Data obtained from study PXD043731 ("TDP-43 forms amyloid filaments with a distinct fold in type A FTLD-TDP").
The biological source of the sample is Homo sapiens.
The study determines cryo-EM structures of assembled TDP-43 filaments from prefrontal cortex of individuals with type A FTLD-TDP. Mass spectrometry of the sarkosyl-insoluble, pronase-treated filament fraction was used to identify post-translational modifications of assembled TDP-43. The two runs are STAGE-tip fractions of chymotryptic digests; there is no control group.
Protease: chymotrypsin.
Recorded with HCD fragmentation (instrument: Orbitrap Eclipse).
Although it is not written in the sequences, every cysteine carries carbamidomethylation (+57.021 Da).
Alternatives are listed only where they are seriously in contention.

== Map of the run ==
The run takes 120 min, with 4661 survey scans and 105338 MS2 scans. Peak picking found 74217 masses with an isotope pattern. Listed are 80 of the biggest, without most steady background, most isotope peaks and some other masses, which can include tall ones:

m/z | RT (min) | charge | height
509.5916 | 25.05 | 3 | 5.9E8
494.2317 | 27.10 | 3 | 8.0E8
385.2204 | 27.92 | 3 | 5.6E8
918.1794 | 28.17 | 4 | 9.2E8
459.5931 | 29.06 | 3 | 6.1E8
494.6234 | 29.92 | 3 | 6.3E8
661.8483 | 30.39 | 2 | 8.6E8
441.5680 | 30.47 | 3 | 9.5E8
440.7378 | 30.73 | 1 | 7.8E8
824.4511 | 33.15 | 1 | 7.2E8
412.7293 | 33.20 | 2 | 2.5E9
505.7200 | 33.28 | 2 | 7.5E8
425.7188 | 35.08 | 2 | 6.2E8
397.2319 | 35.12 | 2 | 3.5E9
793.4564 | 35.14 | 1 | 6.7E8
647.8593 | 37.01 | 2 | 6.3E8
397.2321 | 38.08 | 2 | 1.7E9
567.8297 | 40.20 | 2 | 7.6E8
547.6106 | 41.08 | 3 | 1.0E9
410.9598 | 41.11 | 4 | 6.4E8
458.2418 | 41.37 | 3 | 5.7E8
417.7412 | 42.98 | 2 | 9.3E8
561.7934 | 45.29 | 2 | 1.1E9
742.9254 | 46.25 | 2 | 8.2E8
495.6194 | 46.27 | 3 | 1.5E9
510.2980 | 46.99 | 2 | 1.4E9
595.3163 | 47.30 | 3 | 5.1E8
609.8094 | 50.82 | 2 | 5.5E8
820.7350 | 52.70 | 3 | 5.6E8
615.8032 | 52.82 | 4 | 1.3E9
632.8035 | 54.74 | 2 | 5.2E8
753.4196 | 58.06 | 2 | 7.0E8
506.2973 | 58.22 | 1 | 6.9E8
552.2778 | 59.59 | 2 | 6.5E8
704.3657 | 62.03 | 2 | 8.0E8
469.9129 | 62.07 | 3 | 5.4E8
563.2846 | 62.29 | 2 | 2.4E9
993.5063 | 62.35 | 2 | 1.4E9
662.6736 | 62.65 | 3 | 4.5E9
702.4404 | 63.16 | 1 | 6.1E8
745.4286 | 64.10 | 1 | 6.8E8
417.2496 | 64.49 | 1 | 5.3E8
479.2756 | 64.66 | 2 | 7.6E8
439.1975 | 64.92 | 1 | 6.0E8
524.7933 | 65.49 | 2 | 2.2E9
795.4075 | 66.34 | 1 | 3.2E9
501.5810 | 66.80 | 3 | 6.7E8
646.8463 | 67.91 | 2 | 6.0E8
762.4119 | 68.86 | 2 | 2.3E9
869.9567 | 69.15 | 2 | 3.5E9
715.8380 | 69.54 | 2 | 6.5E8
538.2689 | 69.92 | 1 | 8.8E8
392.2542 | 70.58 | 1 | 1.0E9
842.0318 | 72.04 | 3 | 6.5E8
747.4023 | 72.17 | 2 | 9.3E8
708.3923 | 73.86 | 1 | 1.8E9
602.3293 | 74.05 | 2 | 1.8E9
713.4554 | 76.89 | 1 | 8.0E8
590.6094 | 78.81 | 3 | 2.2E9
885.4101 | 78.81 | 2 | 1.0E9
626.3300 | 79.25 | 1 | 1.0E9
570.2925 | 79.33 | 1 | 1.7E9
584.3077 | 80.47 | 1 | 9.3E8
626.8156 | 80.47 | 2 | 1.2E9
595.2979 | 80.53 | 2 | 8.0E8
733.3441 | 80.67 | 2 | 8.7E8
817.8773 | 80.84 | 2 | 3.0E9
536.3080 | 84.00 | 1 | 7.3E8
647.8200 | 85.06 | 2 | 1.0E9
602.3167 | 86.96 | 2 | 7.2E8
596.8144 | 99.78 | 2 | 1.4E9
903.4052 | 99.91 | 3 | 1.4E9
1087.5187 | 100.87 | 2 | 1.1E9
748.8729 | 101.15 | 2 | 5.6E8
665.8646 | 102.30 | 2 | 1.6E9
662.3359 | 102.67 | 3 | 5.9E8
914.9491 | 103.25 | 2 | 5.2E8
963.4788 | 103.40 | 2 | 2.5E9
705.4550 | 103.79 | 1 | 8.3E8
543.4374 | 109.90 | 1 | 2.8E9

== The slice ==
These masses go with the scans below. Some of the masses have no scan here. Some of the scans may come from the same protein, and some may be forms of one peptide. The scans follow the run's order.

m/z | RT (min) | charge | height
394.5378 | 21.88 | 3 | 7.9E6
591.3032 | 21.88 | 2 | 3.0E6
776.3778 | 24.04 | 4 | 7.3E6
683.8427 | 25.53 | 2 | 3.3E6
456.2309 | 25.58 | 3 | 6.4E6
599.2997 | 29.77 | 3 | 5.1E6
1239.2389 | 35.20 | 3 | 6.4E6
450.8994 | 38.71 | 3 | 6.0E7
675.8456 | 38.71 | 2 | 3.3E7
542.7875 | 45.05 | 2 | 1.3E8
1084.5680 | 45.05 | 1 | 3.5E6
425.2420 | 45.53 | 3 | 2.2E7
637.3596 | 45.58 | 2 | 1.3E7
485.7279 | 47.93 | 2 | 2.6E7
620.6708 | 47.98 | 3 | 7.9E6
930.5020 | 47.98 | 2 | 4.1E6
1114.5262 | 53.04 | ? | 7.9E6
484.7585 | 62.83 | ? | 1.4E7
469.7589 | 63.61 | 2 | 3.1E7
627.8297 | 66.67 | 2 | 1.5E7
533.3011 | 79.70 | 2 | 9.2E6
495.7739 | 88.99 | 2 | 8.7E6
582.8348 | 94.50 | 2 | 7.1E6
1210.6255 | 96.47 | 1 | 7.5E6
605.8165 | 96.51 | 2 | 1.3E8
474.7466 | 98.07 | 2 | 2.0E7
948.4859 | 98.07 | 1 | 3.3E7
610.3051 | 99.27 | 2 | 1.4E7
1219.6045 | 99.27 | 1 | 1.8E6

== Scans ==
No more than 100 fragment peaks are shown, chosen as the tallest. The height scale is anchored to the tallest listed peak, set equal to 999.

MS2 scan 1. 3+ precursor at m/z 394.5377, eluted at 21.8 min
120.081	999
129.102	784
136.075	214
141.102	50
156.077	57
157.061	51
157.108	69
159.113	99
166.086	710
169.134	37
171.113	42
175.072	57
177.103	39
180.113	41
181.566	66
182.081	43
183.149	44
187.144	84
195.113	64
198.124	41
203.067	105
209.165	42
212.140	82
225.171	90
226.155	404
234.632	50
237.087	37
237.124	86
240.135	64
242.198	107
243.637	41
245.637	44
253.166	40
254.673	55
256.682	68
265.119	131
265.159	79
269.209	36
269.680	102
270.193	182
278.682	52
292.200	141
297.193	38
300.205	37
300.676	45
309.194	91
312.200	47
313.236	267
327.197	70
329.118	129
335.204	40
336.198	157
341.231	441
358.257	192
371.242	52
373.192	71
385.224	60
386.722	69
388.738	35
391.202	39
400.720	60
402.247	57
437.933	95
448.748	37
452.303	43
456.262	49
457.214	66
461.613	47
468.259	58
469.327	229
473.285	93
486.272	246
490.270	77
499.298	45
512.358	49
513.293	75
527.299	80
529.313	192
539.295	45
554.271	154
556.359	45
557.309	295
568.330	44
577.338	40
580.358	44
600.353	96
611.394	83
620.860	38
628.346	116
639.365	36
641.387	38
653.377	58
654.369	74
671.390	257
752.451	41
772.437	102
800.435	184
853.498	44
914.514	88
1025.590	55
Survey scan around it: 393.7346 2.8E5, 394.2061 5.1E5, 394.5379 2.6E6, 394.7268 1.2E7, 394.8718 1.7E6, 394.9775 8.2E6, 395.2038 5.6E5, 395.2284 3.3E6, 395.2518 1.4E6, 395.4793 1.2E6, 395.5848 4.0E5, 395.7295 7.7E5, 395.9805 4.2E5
Annotation: 182.081 (y1 +Y); 329.118 (y2 +M[Oxidation]); 457.214 (y3 +K); 554.271 (y4 +P); 371.242 (b3 +TLR); 486.272 (b4 +D); 243.637 (b4++); 557.309 (b5 +A); 628.346 (b6 +A); 853.498 (b8 +PK); 265.119 (y2-CH4SO); 490.270 (y4-CH4SO); 468.259 (b4-H2O); 234.632 (b4-H2O++); 539.295 (b5-H2O); 187.144 (a2); 529.313 (a5); 600.353 (a6); 136.075 (imm(Y))
Plausible peptides:
1. TLRDAAPKM[Oxidation]Y (good)

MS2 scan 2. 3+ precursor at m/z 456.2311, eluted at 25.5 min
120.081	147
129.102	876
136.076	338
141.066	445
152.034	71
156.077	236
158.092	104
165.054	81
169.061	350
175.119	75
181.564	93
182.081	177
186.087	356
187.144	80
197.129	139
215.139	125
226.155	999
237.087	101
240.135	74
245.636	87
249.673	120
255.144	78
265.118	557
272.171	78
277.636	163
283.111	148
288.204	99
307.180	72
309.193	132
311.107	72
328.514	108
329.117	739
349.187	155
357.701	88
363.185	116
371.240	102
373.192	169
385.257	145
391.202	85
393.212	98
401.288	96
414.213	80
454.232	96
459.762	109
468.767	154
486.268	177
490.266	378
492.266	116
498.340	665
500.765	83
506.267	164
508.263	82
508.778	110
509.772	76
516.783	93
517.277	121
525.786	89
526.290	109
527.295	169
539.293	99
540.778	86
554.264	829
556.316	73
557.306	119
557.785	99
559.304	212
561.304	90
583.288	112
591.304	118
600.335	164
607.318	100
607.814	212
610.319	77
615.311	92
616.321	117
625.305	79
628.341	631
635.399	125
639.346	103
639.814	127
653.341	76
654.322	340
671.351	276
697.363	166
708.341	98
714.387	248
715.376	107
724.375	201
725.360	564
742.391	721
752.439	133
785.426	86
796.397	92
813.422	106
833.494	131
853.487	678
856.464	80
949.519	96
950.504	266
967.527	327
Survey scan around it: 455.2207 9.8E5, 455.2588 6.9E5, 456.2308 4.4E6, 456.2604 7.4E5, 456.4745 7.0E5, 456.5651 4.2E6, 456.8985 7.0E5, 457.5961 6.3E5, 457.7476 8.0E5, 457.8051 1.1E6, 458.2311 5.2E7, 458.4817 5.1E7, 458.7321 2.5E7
Against scan 1, this peptide measures about 185.08 Da heavier. Recurring here: scan 1's y1, y2 and y4. Shifted by that mass: that scan's b3 to 556.316 (b5 here), b4 to 671.351 (b6 here), b5 to 742.391 (b7 here), b6 to 813.422 (b8 here).
Annotation: 182.081 (y1 +Y); 329.117 (y2 +M[Oxidation]); 554.264 (y4 +PK); 277.636 (y4++); 625.305 (y5 +A); 540.778 (y9++); 591.304 (y10++ +T); 186.087 (b2 +AN); 556.316 (b5 +TLR); 671.351 (b6 +D); 742.391 (b7 +A); 813.422 (b8 +A); 265.118 (y2-CH4SO); 311.107 (y2-H2O); 393.212 (y3-CH4SO); 490.266 (y4-CH4SO); 245.636 (y4-CH4SO++); 561.304 (y5-CH4SO); 508.778 (y9-CH4SO++); 559.304 (y10-CH4SO++); 639.814 (y11-NH3++); 169.061 (b2-NH3); 539.293 (b5-NH3); 653.341 (b6-H2O); 654.322 (b6-NH3); 724.375 (b7-H2O); 725.360 (b7-NH3); 363.185 (b7-NH3++); 796.397 (b8-NH3); 158.092 (a2); 714.387 (a7); 785.426 (a8); 240.135 (AAP internal); 371.240 (TLR internal); 373.192 (PKM[Oxidation] internal); 414.213 (RDAA internal); 486.268 (TLRD internal); 136.076 (imm(Y))
Plausible peptides:
1. ANTLRDAAPKM[Oxidation]Y (firm)

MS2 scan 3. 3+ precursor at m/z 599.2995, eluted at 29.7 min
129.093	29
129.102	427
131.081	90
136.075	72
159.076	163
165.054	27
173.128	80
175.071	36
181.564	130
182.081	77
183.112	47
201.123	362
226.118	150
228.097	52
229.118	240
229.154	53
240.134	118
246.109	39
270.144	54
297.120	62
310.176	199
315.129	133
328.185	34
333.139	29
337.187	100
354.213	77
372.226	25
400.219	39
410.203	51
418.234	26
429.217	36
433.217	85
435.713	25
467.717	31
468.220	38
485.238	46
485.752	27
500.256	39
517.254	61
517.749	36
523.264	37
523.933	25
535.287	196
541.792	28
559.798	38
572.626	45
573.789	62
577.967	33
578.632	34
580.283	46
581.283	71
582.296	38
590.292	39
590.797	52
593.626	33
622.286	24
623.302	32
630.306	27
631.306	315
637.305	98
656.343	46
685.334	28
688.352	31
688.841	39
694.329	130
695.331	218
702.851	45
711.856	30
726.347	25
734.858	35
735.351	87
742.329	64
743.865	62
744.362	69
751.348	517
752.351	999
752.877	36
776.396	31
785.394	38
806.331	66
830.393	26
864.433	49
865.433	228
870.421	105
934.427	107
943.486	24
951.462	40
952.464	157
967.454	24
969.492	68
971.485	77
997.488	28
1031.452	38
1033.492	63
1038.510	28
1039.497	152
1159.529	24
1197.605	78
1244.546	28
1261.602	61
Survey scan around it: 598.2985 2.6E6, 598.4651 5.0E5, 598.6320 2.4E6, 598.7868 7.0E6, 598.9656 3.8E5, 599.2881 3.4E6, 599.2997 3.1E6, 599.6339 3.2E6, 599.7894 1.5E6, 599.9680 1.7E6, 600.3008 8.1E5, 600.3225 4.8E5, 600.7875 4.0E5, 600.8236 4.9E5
Annotation: 182.081 (y1 +Y); 310.176 (y2 +K); 535.287 (y4 +PQ); 590.797 (y9++); 734.858 (y11++ +KC); 523.264 (y12+++ +V); 229.118 (b2 +DL); 328.185 (b3 +V); 573.789 (b9++); 1261.602 (b10 +D); 631.306 (b10++); 743.865 (b12++ +PQ); 702.851 (y11-CH4SO++); 726.347 (y11-NH3++); 1197.605 (b10-CH4SO); 735.351 (b12-NH3++); 201.123 (a2); 577.967 (precursor-CH4SO+++); 593.626 (precursor-NH3+++); 354.213 (PQK internal); 136.075 (imm(Y)); 744.362 (b12++ M+1)
Plausible peptides:
1. DLVKCRM[Oxidation]QVDPQKY (firm)

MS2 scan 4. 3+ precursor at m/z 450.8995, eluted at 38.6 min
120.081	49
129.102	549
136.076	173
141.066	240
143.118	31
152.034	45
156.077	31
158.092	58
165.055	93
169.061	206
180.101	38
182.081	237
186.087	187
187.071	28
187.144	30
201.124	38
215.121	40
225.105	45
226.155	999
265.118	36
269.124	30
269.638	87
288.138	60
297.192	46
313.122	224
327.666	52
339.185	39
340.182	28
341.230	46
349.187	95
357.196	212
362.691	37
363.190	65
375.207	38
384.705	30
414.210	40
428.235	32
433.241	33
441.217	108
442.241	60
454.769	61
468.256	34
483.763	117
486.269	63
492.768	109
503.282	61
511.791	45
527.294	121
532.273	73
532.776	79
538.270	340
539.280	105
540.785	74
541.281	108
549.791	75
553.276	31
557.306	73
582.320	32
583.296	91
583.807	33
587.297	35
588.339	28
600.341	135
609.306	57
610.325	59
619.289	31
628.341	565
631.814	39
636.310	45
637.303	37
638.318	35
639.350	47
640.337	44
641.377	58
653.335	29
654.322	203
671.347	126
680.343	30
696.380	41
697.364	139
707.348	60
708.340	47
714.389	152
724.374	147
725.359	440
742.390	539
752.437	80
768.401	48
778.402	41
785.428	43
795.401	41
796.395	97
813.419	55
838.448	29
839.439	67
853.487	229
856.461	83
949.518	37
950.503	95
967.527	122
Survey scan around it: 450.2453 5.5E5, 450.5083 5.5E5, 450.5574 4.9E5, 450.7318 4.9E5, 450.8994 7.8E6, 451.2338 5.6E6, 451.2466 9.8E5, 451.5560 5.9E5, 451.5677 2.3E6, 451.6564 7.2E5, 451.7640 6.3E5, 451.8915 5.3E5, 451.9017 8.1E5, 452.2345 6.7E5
Compared with scan 2, the neutral mass is about 15.99 Da lighter. Shared peaks include that scan's b2, b6, b7, b8 and y1. Moved by the same mass, divided by the ion's charge: scan 2's y2 to 313.122, y4 to 538.270, y4++ to 269.638, y5 to 609.306, y9++ to 532.776.
Annotation: 182.081 (y1 +Y); 313.122 (y2 +M); 441.217 (y3 +K); 538.270 (y4 +P); 269.638 (y4++); 609.306 (y5 +A); 680.343 (y6 +A); 532.776 (y9++ +LRD); 186.087 (b2 +AN); 671.347 (b6); 742.390 (b7 +A); 813.419 (b8 +A); 631.814 (y11-NH3++); 169.061 (b2-NH3); 269.124 (b3-H2O); 653.335 (b6-H2O); 654.322 (b6-NH3); 327.666 (b6-NH3++); 724.374 (b7-H2O); 725.359 (b7-NH3); 362.691 (b7-H2O++); 796.395 (b8-NH3); 158.092 (a2); 714.389 (a7); 785.428 (a8); 297.192 (APK internal); 357.196 (PKM internal); 414.210 (RDAA internal); 428.235 (APKM internal); 486.269 (TLRD internal); 136.076 (imm(Y))
Plausible peptides:
1. ANTLRDAAPKMY (firm)

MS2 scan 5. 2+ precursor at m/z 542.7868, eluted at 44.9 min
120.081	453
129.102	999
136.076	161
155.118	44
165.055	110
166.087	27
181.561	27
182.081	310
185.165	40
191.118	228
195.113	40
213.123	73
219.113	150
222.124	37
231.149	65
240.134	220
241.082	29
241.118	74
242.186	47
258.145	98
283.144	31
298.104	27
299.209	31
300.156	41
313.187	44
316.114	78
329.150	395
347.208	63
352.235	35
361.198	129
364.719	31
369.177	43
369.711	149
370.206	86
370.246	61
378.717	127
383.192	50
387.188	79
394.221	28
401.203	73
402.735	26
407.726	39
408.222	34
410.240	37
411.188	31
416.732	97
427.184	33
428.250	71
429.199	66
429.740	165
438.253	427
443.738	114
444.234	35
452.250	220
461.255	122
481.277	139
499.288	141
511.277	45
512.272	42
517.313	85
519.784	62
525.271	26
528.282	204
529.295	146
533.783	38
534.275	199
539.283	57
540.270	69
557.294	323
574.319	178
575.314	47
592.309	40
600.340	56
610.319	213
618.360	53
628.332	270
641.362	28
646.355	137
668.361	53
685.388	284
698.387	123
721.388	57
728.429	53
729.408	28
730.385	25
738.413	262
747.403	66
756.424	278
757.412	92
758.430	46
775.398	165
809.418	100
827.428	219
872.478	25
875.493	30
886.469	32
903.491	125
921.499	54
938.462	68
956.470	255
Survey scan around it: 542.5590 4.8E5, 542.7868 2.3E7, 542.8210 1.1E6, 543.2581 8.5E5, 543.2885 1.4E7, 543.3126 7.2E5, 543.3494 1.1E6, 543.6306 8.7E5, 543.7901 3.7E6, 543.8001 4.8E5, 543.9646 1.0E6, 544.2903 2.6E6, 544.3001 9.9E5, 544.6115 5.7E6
Annotation: 182.081 (y1 +Y); 329.150 (y2 +F); 528.282 (y4 +KA); 641.362 (y5 +L); 698.387 (y6 +G); 827.428 (y7 +E); 956.470 (y8 +E); 258.145 (b2 +KE); 387.188 (b3 +E); 557.294 (b5 +GL); 685.388 (b6 +K); 756.424 (b7 +A); 378.717 (b7++); 903.491 (b8 +F); 452.250 (b8++); 809.418 (y7-H2O); 938.462 (y8-H2O); 240.134 (b2-H2O); 241.118 (b2-NH3); 369.177 (b3-H2O); 427.184 (b4-NH3); 539.283 (b5-H2O); 540.270 (b5-NH3); 668.361 (b6-NH3); 738.413 (b7-H2O); 369.711 (b7-H2O++); 370.206 (b7-NH3++); 886.469 (b8-NH3); 443.738 (b8-NH3++); 529.295 (a5); 728.429 (a7); 875.493 (a8); 533.783 (precursor-H2O++); 534.275 (precursor-NH3++); 191.118 (AF-CO internal); 219.113 (AF internal); 242.186 (LK internal); 298.104 (EEG-H2O internal); 299.209 (GLK internal); 300.156 (EGL internal); 316.114 (EEG internal); 347.208 (KAF internal); 370.246 (GLKA internal); 428.250 (EGLK internal); 429.199 (EEGL internal); 120.081 (imm(F)); 136.076 (imm(Y))
Plausible peptides:
1. KEEGLKAFY (firm)

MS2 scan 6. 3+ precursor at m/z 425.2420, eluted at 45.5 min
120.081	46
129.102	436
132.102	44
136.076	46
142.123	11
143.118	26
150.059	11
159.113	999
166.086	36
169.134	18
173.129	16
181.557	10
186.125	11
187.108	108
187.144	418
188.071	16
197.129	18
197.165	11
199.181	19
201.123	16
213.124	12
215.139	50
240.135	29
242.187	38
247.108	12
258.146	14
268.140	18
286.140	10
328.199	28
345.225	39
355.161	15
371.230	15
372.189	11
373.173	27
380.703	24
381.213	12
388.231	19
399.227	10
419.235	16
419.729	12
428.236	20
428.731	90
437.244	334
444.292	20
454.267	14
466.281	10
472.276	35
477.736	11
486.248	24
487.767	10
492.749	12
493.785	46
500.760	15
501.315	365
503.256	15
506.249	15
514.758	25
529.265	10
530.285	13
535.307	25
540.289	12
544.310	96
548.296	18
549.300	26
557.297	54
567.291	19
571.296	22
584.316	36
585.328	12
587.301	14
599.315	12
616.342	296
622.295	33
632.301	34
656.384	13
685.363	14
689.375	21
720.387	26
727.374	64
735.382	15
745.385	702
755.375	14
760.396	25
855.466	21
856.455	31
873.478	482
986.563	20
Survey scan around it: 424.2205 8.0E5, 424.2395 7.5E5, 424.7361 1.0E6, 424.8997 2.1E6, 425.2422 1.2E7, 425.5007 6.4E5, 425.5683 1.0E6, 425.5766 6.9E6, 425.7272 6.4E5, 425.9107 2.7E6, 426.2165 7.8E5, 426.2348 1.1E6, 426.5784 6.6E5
Annotation: 132.102 (y1 +L); 345.225 (y3 +RG); 444.292 (y4 +V); 501.315 (y5 +G); 616.342 (y6 +D); 745.385 (y7 +E); 873.478 (y8 +K); 437.244 (y8++); 986.563 (y9 +L); 493.785 (y9++); 544.310 (y10++ +T); 187.108 (b2 +SV); 328.199 (y3-NH3); 599.315 (y6-NH3); 727.374 (y7-H2O); 855.466 (y8-H2O); 856.455 (y8-NH3); 428.236 (y8-H2O++); 428.731 (y8-NH3++); 535.307 (y10-H2O++); 585.328 (y11-NH3++); 159.113 (a2); 419.235 (precursor-H2O+++); 173.129 (VT-CO internal); 187.144 (TL-CO internal); 197.129 (TL-H2O internal); 201.123 (VT internal); 215.139 (TL internal); 240.135 (KE-H2O internal); 242.187 (LK internal); 258.146 (KE internal); 355.161 (KED-H2O internal); 371.230 (LKE internal); 373.173 (KED internal); 472.276 (TLKE internal)
Plausible peptides:
1. SVTLKEDGVRGL (firm)

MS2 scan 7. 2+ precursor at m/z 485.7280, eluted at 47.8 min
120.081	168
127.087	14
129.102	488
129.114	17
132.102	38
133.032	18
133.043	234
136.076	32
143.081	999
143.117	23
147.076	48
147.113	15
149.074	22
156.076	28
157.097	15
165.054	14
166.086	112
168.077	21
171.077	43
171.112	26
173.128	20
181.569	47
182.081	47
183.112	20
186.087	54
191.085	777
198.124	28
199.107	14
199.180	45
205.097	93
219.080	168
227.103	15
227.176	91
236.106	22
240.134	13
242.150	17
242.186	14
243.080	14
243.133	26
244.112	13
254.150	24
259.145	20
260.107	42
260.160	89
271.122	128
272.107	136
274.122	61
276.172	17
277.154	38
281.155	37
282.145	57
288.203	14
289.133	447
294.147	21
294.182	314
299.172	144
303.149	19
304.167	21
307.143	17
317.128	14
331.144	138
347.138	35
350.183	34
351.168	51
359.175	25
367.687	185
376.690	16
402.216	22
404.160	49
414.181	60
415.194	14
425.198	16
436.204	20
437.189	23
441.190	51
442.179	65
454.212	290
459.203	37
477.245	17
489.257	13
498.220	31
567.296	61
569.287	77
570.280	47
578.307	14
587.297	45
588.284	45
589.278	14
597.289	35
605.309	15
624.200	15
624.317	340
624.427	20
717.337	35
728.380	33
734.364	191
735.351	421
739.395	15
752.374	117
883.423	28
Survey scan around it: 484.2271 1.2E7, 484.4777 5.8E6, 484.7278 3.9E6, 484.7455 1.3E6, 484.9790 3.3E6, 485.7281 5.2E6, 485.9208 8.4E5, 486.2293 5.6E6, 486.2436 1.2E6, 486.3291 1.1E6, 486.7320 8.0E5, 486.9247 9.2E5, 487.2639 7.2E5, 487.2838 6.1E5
Annotation: 166.086 (y1 +F); 294.182 (y2 +K); 454.212 (y3 +C); 567.296 (y4 +L); 624.317 (y5 +G); 752.374 (y6 +Q); 376.690 (y6++); 883.423 (y7 +M); 219.080 (b2 +SM); 347.138 (b3 +Q); 404.160 (b4 +G); 276.172 (y2-H2O); 277.154 (y2-NH3); 436.204 (y3-H2O); 437.189 (y3-NH3); 735.351 (y6-NH3); 191.085 (a2); 299.172 (QGL internal); 317.128 (MQG internal); 331.144 (GLC internal); 402.216 (LCK internal); 459.203 (QGLC internal); 120.081 (imm(F)); 133.043 (imm(C(cam)))
Plausible peptides:
1. SMQGLCKF (firm)

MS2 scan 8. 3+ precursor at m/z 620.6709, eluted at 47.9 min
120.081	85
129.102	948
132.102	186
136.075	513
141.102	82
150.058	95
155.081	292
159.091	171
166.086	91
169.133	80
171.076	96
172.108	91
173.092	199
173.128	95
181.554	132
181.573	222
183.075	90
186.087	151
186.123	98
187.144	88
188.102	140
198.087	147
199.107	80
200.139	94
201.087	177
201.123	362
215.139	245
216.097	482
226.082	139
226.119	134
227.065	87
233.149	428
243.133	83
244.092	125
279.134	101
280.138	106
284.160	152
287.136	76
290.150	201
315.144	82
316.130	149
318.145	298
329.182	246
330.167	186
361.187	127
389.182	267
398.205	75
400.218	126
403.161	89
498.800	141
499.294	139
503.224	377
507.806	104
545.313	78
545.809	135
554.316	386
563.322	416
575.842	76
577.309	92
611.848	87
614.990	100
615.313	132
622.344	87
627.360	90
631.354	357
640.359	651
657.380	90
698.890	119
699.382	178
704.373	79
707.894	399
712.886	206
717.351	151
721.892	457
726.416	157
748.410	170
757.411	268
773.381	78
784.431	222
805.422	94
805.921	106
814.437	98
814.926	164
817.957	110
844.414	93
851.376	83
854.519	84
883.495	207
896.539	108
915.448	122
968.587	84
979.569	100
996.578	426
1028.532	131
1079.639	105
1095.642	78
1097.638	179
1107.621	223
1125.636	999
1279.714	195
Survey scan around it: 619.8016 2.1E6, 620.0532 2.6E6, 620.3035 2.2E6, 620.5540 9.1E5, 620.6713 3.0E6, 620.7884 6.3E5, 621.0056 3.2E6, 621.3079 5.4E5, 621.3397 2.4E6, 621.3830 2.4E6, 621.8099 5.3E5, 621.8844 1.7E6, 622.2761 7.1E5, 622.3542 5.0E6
Annotation: 132.102 (y1 +L); 233.149 (y2 +T); 201.087 (b2 +EA); 400.218 (b4 +AK); 896.539 (b8); 1125.636 (b10 +TQ); 563.322 (b10++); 611.848 (b11++ +P); 1279.714 (b12 +G); 640.359 (b12++); 721.892 (b13++ +Y); 757.411 (b14++ +A); 814.437 (b15++ +N); 215.139 (y2-H2O); 329.182 (y3-H2O); 330.167 (y3-NH3); 717.351 (y7-H2O); 183.075 (b2-H2O); 979.569 (b9-H2O); 1107.621 (b10-H2O); 554.316 (b10-H2O++); 631.354 (b12-H2O++); 712.886 (b13-H2O++); 748.410 (b14-H2O++); 805.422 (b15-H2O++); 805.921 (b15-NH3++); 173.092 (a2); 1097.638 (a10); 614.990 (precursor-NH3+++); 155.081 (PG internal); 186.087 (AN internal); 188.102 (NT-CO internal); 198.087 (NT-H2O internal); 200.139 (AK internal); 216.097 (NT internal); 226.119 (QP internal); 287.136 (ANT internal); 318.145 (PGY internal); 389.182 (PGYA internal); 499.294 (RIQT internal); 503.224 (PGYAN internal); 136.075 (imm(Y))
Plausible peptides:
1. EAAKVRIQTQPGYANTL (firm)

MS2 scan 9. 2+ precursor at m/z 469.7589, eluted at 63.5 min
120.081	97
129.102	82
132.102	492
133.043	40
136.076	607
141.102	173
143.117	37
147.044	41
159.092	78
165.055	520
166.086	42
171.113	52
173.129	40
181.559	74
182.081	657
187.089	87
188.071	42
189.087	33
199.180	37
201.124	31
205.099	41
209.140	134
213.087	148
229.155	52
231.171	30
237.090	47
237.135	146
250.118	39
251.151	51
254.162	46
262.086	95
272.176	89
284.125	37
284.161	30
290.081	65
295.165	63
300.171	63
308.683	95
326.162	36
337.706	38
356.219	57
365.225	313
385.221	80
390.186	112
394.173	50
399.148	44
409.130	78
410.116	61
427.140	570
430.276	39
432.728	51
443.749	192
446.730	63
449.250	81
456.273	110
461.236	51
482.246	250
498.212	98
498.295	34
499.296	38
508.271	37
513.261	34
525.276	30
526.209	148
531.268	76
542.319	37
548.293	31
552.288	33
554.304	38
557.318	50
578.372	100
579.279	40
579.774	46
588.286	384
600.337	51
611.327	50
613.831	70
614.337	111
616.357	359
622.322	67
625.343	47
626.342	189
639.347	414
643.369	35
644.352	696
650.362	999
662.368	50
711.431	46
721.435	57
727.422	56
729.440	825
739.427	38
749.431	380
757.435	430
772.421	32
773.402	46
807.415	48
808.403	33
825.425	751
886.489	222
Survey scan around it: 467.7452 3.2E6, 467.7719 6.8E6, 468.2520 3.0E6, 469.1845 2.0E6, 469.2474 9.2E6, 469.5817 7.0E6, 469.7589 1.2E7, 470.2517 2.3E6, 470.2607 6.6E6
Annotation: 182.081 (y1 +Y); 295.165 (y2 +L); 639.347 (y5 +RTS); 825.425 (y6 +W); 300.171 (b2 +LW); 456.273 (b3 +R); 557.318 (b4 +T); 644.352 (b5 +S); 757.435 (b6 +L); 622.322 (y5-NH3); 807.415 (y6-H2O); 808.403 (y6-NH3); 626.342 (b5-H2O); 739.427 (b6-H2O); 272.176 (a2); 616.357 (a5); 729.440 (a6); 531.268 (WRTS internal); 136.076 (imm(Y)); 159.092 (imm(W))
Plausible peptides:
1. LWRTSLY (good)

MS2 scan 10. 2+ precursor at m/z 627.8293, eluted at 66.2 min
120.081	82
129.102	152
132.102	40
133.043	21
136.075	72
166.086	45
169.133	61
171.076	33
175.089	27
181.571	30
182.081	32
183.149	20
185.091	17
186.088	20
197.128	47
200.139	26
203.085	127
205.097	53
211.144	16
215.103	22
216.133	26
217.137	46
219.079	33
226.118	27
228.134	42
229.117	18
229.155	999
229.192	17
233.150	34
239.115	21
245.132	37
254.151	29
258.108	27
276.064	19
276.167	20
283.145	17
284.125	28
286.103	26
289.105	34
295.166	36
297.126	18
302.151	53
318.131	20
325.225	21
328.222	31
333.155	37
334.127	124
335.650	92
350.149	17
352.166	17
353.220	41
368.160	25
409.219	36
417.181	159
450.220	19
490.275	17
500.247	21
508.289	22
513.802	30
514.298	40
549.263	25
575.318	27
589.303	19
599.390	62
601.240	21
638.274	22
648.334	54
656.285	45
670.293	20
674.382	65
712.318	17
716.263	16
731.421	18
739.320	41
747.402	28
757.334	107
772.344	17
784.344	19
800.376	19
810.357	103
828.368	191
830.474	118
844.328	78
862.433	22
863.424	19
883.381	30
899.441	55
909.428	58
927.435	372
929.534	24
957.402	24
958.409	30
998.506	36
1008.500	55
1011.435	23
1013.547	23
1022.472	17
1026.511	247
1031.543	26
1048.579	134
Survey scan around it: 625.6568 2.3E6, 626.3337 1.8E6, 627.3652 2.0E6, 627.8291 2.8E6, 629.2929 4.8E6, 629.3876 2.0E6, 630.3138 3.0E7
Annotation: 132.102 (y1 +L); 229.155 (y2 +P); 328.222 (y3 +V); 656.285 (b6); 757.334 (b7 +T); 828.368 (b8 +A); 927.435 (b9 +V); 1026.511 (b10 +V); 211.144 (y2-H2O); 575.318 (y11-H2O++); 638.274 (b6-H2O); 739.320 (b7-H2O); 810.357 (b8-H2O); 909.428 (b9-H2O); 1008.500 (b10-H2O); 800.376 (a8); 899.441 (a9); 998.506 (a10); 169.133 (VP-CO internal); 197.128 (VP internal); 239.115 (TH internal); 409.219 (GLTH internal); 133.043 (imm(C(cam)))
Plausible peptides:
1. SCGLTHTAVVPL (firm)

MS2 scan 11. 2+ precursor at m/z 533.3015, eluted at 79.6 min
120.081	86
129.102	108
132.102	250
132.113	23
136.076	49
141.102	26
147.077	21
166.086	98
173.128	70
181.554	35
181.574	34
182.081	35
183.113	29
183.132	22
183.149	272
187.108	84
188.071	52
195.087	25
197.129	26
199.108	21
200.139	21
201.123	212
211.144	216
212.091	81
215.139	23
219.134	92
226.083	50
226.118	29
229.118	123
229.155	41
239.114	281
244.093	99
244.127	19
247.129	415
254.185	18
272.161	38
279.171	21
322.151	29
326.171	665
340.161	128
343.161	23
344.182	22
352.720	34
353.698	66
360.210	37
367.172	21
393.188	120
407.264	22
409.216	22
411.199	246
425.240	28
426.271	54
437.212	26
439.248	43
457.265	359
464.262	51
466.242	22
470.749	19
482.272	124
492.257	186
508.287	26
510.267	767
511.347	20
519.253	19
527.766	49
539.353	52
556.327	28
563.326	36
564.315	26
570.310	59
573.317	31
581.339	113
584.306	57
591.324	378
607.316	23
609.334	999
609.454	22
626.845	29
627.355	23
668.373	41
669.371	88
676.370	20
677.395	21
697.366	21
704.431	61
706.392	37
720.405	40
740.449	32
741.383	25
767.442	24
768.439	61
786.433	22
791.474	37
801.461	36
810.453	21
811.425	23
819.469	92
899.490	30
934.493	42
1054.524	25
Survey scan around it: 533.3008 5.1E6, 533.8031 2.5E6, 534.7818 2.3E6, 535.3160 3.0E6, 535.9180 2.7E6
Annotation: 132.102 (y1 +L); 247.129 (y2 +D); 360.210 (y3 +L); 457.265 (y4 +P); 239.114 (b2 +TH); 340.161 (b3 +T); 411.199 (b4 +A); 510.267 (b5 +V); 609.334 (b6 +V); 706.392 (b7 +P); 353.698 (b7++); 819.469 (b8 +L); 934.493 (b9 +D); 229.118 (y2-H2O); 322.151 (b3-H2O); 393.188 (b4-H2O); 492.257 (b5-H2O); 591.324 (b6-H2O); 801.461 (b8-H2O); 482.272 (a5); 581.339 (a6); 791.474 (a8); 183.149 (PL-CO internal); 197.129 (VP internal); 211.144 (PL internal); 272.161 (TAV internal); 326.171 (PLD internal); 409.216 (HTAV internal); 425.240 (VPLD internal)
Plausible peptides:
1. THTAVVPLDL (firm)

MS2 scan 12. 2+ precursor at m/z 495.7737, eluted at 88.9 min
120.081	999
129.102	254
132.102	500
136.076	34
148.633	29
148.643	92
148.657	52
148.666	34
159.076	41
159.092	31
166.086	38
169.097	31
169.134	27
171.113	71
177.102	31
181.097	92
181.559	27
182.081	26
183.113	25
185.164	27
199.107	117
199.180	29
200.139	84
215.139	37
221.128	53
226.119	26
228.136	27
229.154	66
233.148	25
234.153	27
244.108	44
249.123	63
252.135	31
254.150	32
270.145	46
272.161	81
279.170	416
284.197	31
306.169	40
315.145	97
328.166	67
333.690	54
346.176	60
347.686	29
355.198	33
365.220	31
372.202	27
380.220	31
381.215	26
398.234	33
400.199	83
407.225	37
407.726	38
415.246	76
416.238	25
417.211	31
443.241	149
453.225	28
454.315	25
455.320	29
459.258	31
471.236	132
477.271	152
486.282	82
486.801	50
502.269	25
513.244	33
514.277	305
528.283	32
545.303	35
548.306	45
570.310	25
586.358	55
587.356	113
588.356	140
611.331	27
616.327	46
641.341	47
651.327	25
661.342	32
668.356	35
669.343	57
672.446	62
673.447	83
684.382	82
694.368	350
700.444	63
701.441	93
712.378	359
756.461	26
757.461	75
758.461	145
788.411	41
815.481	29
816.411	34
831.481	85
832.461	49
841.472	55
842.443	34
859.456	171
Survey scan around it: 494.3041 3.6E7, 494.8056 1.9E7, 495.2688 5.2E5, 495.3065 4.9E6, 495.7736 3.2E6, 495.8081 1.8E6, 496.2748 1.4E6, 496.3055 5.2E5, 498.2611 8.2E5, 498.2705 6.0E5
Annotation: 132.102 (y1 +L); 279.170 (y2 +F); 380.220 (y3 +T); 477.271 (y4 +P); 548.306 (y5 +A); 200.139 (b2 +AK); 443.241 (b4 +GW); 514.277 (b5 +A); 611.331 (b6 +P); 306.169 (b6++); 712.378 (b7 +T); 459.258 (y4-H2O); 183.113 (b2-NH3); 694.368 (b7-H2O); 347.686 (b7-H2O++); 415.246 (a4); 486.282 (a5); 684.382 (a7); 169.097 (AP internal); 171.113 (PT-CO internal); 181.097 (PT-H2O internal); 199.107 (PT internal); 221.128 (TF-CO internal); 244.108 (GW internal); 249.123 (TF internal); 252.135 (APT-H2O internal); 270.145 (APT internal); 315.145 (GWA internal); 328.166 (PTF-H2O internal); 346.176 (PTF internal); 372.202 (KGW internal); 417.211 (APTF internal); 120.081 (imm(F)); 159.092 (imm(W))
Plausible peptides:
1. AKGWAPTFL (firm)

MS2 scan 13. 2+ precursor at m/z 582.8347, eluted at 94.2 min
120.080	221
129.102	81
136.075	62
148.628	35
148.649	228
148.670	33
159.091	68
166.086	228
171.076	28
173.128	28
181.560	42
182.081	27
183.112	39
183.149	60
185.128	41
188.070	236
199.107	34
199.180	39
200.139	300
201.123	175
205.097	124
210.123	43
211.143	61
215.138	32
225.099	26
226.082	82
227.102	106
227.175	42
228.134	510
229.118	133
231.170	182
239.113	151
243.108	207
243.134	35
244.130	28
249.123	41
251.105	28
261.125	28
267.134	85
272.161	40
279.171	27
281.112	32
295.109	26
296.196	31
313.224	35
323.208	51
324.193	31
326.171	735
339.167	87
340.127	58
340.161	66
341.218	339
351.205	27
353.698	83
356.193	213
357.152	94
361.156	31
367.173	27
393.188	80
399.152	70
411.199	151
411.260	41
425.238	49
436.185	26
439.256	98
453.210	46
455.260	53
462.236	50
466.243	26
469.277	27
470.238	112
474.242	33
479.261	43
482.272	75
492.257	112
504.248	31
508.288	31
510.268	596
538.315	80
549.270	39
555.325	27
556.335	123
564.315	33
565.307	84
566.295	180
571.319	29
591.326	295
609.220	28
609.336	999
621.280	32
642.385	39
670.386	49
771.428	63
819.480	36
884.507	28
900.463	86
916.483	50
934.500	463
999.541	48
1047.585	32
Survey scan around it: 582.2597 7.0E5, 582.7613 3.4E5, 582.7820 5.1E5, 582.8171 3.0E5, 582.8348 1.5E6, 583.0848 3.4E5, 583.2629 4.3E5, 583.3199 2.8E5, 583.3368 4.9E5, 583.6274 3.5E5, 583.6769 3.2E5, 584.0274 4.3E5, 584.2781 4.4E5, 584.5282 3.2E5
Against scan 11, this peptide measures about 99.07 Da heavier. Recurring here: that scan's b2, b3, b4, b5, b6, b7++, b8 and b9. Shifted by that mass: that scan's y1 to 231.170 (y2 here), y4 to 556.335 (y5 here).
Annotation: 231.170 (y2 +LV); 556.335 (y5 +PLD); 239.113 (b2 +TH); 340.161 (b3 +T); 411.199 (b4 +A); 510.268 (b5 +V); 609.336 (b6 +V); 353.698 (b7++ +P); 819.480 (b8 +L); 934.500 (b9 +D); 1047.585 (b10 +L); 393.188 (b4-H2O); 492.257 (b5-H2O); 591.326 (b6-H2O); 916.483 (b9-H2O); 482.272 (a5); 272.161 (TAV internal); 296.196 (VVP internal); 326.171 (PLD internal); 425.238 (VPLD internal); 439.256 (PLDL internal)
Plausible peptides:
1. THTAVVPLDLV (firm)

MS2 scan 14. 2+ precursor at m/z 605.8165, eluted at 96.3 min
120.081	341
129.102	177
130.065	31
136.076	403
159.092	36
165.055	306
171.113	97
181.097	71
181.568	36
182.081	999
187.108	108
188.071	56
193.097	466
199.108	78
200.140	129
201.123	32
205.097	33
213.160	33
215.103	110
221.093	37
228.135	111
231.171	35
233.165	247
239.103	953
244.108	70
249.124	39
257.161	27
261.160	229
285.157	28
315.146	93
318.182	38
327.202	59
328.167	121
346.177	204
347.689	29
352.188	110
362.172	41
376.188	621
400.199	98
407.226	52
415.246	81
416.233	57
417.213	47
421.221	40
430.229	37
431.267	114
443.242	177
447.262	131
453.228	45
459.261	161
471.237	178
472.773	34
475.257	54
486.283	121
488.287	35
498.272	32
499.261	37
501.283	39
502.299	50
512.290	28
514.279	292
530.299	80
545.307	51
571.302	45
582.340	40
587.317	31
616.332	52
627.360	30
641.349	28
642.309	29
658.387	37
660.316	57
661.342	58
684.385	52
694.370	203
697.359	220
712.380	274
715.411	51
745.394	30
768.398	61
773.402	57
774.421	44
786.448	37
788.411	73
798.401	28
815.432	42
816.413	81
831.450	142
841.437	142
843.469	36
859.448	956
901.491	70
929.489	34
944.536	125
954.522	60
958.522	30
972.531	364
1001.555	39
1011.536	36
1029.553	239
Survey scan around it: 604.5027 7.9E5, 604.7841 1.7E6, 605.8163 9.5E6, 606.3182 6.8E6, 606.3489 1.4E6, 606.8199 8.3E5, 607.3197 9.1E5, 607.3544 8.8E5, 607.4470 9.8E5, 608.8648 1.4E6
Compared with scan 12, this peptide measures about 220.09 Da heavier. Recurring here: that scan's b2, b4, b5 and b7. Shifted by that mass: that scan's y1 to 352.188 (y3 here), y2 to 499.261 (y4 here), y4 to 697.359 (y6 here), y5 to 768.398 (y7 here).
Annotation: 182.081 (y1 +Y); 239.103 (y2 +G); 352.188 (y3 +L); 499.261 (y4 +F); 697.359 (y6 +PT); 768.398 (y7 +A); 200.140 (b2 +AK); 257.161 (b3 +G); 443.242 (b4 +W); 514.279 (b5 +A); 712.380 (b7 +PT); 859.448 (b8 +F); 430.229 (b8++); 972.531 (b9 +L); 1029.553 (b10 +G); 221.093 (y2-H2O); 694.370 (b7-H2O); 347.689 (b7-H2O++); 841.437 (b8-H2O); 421.221 (b8-H2O++); 954.522 (b9-H2O); 1011.536 (b10-H2O); 415.246 (a4); 486.283 (a5); 684.385 (a7); 831.450 (a8); 944.536 (a9); 1001.555 (a10); 171.113 (LG internal); 181.097 (PT-H2O internal); 199.108 (PT internal); 233.165 (FL-CO internal); 244.108 (GW internal); 249.124 (TF internal); 261.160 (FL internal); 315.146 (GWA internal); 318.182 (FLG internal); 328.167 (PTF-H2O internal); 346.177 (PTF internal); 417.213 (APTF internal); 459.261 (PTFL internal); 120.081 (imm(F)); 136.076 (imm(Y)); 159.092 (imm(W))
Plausible peptides:
1. AKGWAPTFLGY (firm)

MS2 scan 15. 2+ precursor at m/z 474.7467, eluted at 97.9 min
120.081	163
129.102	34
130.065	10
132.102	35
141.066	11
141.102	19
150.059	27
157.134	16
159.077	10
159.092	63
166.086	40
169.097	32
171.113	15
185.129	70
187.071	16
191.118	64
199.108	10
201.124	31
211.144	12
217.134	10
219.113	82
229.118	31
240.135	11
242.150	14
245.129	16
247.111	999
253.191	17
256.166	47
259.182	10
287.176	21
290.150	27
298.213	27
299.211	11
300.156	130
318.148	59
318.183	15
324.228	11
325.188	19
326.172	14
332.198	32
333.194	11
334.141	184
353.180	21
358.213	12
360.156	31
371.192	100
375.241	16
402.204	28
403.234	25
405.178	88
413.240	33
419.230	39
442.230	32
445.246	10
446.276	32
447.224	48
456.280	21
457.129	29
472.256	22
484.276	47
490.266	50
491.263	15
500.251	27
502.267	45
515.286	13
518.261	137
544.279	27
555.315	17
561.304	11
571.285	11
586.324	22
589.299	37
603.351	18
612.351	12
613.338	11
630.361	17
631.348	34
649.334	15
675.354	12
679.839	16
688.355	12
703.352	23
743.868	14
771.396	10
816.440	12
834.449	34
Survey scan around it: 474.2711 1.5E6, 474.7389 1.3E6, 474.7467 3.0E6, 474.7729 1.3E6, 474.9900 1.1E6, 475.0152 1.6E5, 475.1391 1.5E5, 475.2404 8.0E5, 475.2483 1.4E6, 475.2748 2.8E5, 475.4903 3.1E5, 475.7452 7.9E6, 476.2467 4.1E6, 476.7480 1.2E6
Annotation: 150.059 (y1 +M); 247.111 (y2 +P); 318.148 (y3 +A); 502.267 (y5 +AL); 219.113 (b2 +FA); 334.141 (b3 +D); 447.224 (b4 +I); 518.261 (b5 +A); 631.348 (b6 +L); 500.251 (b5-H2O); 613.338 (b6-H2O); 191.118 (a2); 419.230 (a4); 490.266 (a5); 603.351 (a6); 141.102 (AP-CO internal); 157.134 (IA-CO internal); 159.077 (AD-CO internal); 169.097 (AP internal); 185.129 (IA internal); 187.071 (AD internal); 201.124 (DI-CO internal); 229.118 (DI internal); 256.166 (ALA internal); 298.213 (IAL internal); 300.156 (ADI internal); 371.192 (ADIA internal); 413.240 (DIAL internal); 120.081 (imm(F))
Plausible peptides:
1. FADIALAPM (firm)

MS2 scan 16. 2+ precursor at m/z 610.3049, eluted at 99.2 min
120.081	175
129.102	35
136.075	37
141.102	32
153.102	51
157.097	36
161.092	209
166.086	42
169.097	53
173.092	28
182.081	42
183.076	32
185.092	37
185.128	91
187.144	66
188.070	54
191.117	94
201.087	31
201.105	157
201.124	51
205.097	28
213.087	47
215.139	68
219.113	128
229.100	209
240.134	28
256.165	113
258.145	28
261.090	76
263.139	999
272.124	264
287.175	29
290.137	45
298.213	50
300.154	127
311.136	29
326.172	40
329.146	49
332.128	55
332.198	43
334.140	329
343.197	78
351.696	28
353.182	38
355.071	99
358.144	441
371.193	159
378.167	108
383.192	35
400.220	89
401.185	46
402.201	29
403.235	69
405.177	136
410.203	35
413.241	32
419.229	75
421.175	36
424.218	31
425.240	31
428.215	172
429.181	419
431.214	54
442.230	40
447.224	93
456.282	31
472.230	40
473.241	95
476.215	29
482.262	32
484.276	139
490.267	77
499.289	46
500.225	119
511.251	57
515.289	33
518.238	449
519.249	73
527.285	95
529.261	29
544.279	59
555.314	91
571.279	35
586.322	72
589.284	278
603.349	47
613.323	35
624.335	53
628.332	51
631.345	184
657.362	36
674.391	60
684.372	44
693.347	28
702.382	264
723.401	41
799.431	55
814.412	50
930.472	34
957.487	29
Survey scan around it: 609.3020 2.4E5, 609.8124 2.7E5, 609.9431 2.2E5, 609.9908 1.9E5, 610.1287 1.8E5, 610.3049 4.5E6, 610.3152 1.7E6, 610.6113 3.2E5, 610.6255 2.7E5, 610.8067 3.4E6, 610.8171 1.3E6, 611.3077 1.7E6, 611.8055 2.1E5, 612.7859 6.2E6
Against scan 15, the neutral mass is about 271.12 Da heavier. The peaks in common include that scan's b2, b3, b4 and b6. Shifted by that mass: that scan's y1 to 421.175 (y4 here).
Annotation: 161.092 (y2 +AA); 290.137 (y3 +E); 421.175 (y4 +M); 219.113 (b2 +FA); 334.140 (b3 +D); 447.224 (b4 +I); 631.345 (b6 +AL); 702.382 (b7 +A); 799.431 (b8 +P); 930.472 (b9 +M); 272.124 (y3-H2O); 201.105 (b2-H2O); 684.372 (b7-H2O); 191.117 (a2); 419.229 (a4); 603.349 (a6); 674.391 (a7); 256.165 (ALA internal); 298.213 (IAL internal); 300.154 (ADI internal); 332.128 (MEA internal); 358.144 (PME internal); 371.193 (ADIA internal); 413.241 (DIAL internal); 429.181 (APME internal); 120.081 (imm(F))
Plausible peptides:
1. FADIALAPMEAA (firm)

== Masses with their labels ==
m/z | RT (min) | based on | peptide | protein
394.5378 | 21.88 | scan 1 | TLRDAAPKM[Oxidation]Y | SLC25A3
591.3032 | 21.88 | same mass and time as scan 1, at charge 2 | TLRDAAPKM[Oxidation]Y | SLC25A3
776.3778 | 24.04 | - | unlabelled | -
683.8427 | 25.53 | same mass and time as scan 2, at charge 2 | ANTLRDAAPKM[Oxidation]Y | SLC25A3
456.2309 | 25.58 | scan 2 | ANTLRDAAPKM[Oxidation]Y | SLC25A3
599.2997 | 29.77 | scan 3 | DLVKCRM[Oxidation]QVDPQKY | SLC25A3
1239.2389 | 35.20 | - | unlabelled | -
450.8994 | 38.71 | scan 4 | ANTLRDAAPKMY | SLC25A3
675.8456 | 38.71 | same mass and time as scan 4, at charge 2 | ANTLRDAAPKMY | SLC25A3
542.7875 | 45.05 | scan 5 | KEEGLKAFY | SLC25A3
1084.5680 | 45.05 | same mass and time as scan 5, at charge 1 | KEEGLKAFY | SLC25A3
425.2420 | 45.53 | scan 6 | SVTLKEDGVRGL | SLC25A3
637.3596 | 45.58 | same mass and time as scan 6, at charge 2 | SVTLKEDGVRGL | SLC25A3
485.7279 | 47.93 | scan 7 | SMQGLCKF | SLC25A3
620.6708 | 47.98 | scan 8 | EAAKVRIQTQPGYANTL | SLC25A3
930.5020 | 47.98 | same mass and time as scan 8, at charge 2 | EAAKVRIQTQPGYANTL | SLC25A3
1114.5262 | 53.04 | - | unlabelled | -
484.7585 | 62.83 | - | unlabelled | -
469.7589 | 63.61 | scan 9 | LWRTSLY | SLC25A3
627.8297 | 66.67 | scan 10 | SCGLTHTAVVPL | a variant or close relative of SLC25A3
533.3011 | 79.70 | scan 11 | THTAVVPLDL | a variant or close relative of SLC25A3
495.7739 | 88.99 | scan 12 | AKGWAPTFL | SLC25A3
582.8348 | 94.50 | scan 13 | THTAVVPLDLV | a variant or close relative of SLC25A3
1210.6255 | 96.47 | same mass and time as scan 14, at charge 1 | AKGWAPTFLGY | SLC25A3
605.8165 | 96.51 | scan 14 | AKGWAPTFLGY | SLC25A3
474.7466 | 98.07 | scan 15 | FADIALAPM | SLC25A3
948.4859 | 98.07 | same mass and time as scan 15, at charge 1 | FADIALAPM | SLC25A3
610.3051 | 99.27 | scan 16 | FADIALAPMEAA | SLC25A3
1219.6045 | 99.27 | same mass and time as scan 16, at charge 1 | FADIALAPMEAA | SLC25A3

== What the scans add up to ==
- Scans 1, 2, 3, 4, 5, 6, 7, 8, 9, 10, 11, 12, 13, 14, 15 and 16: 15 peptides of Solute carrier family 25 member 3 (SLC25A3, Q00325) or of its close relatives.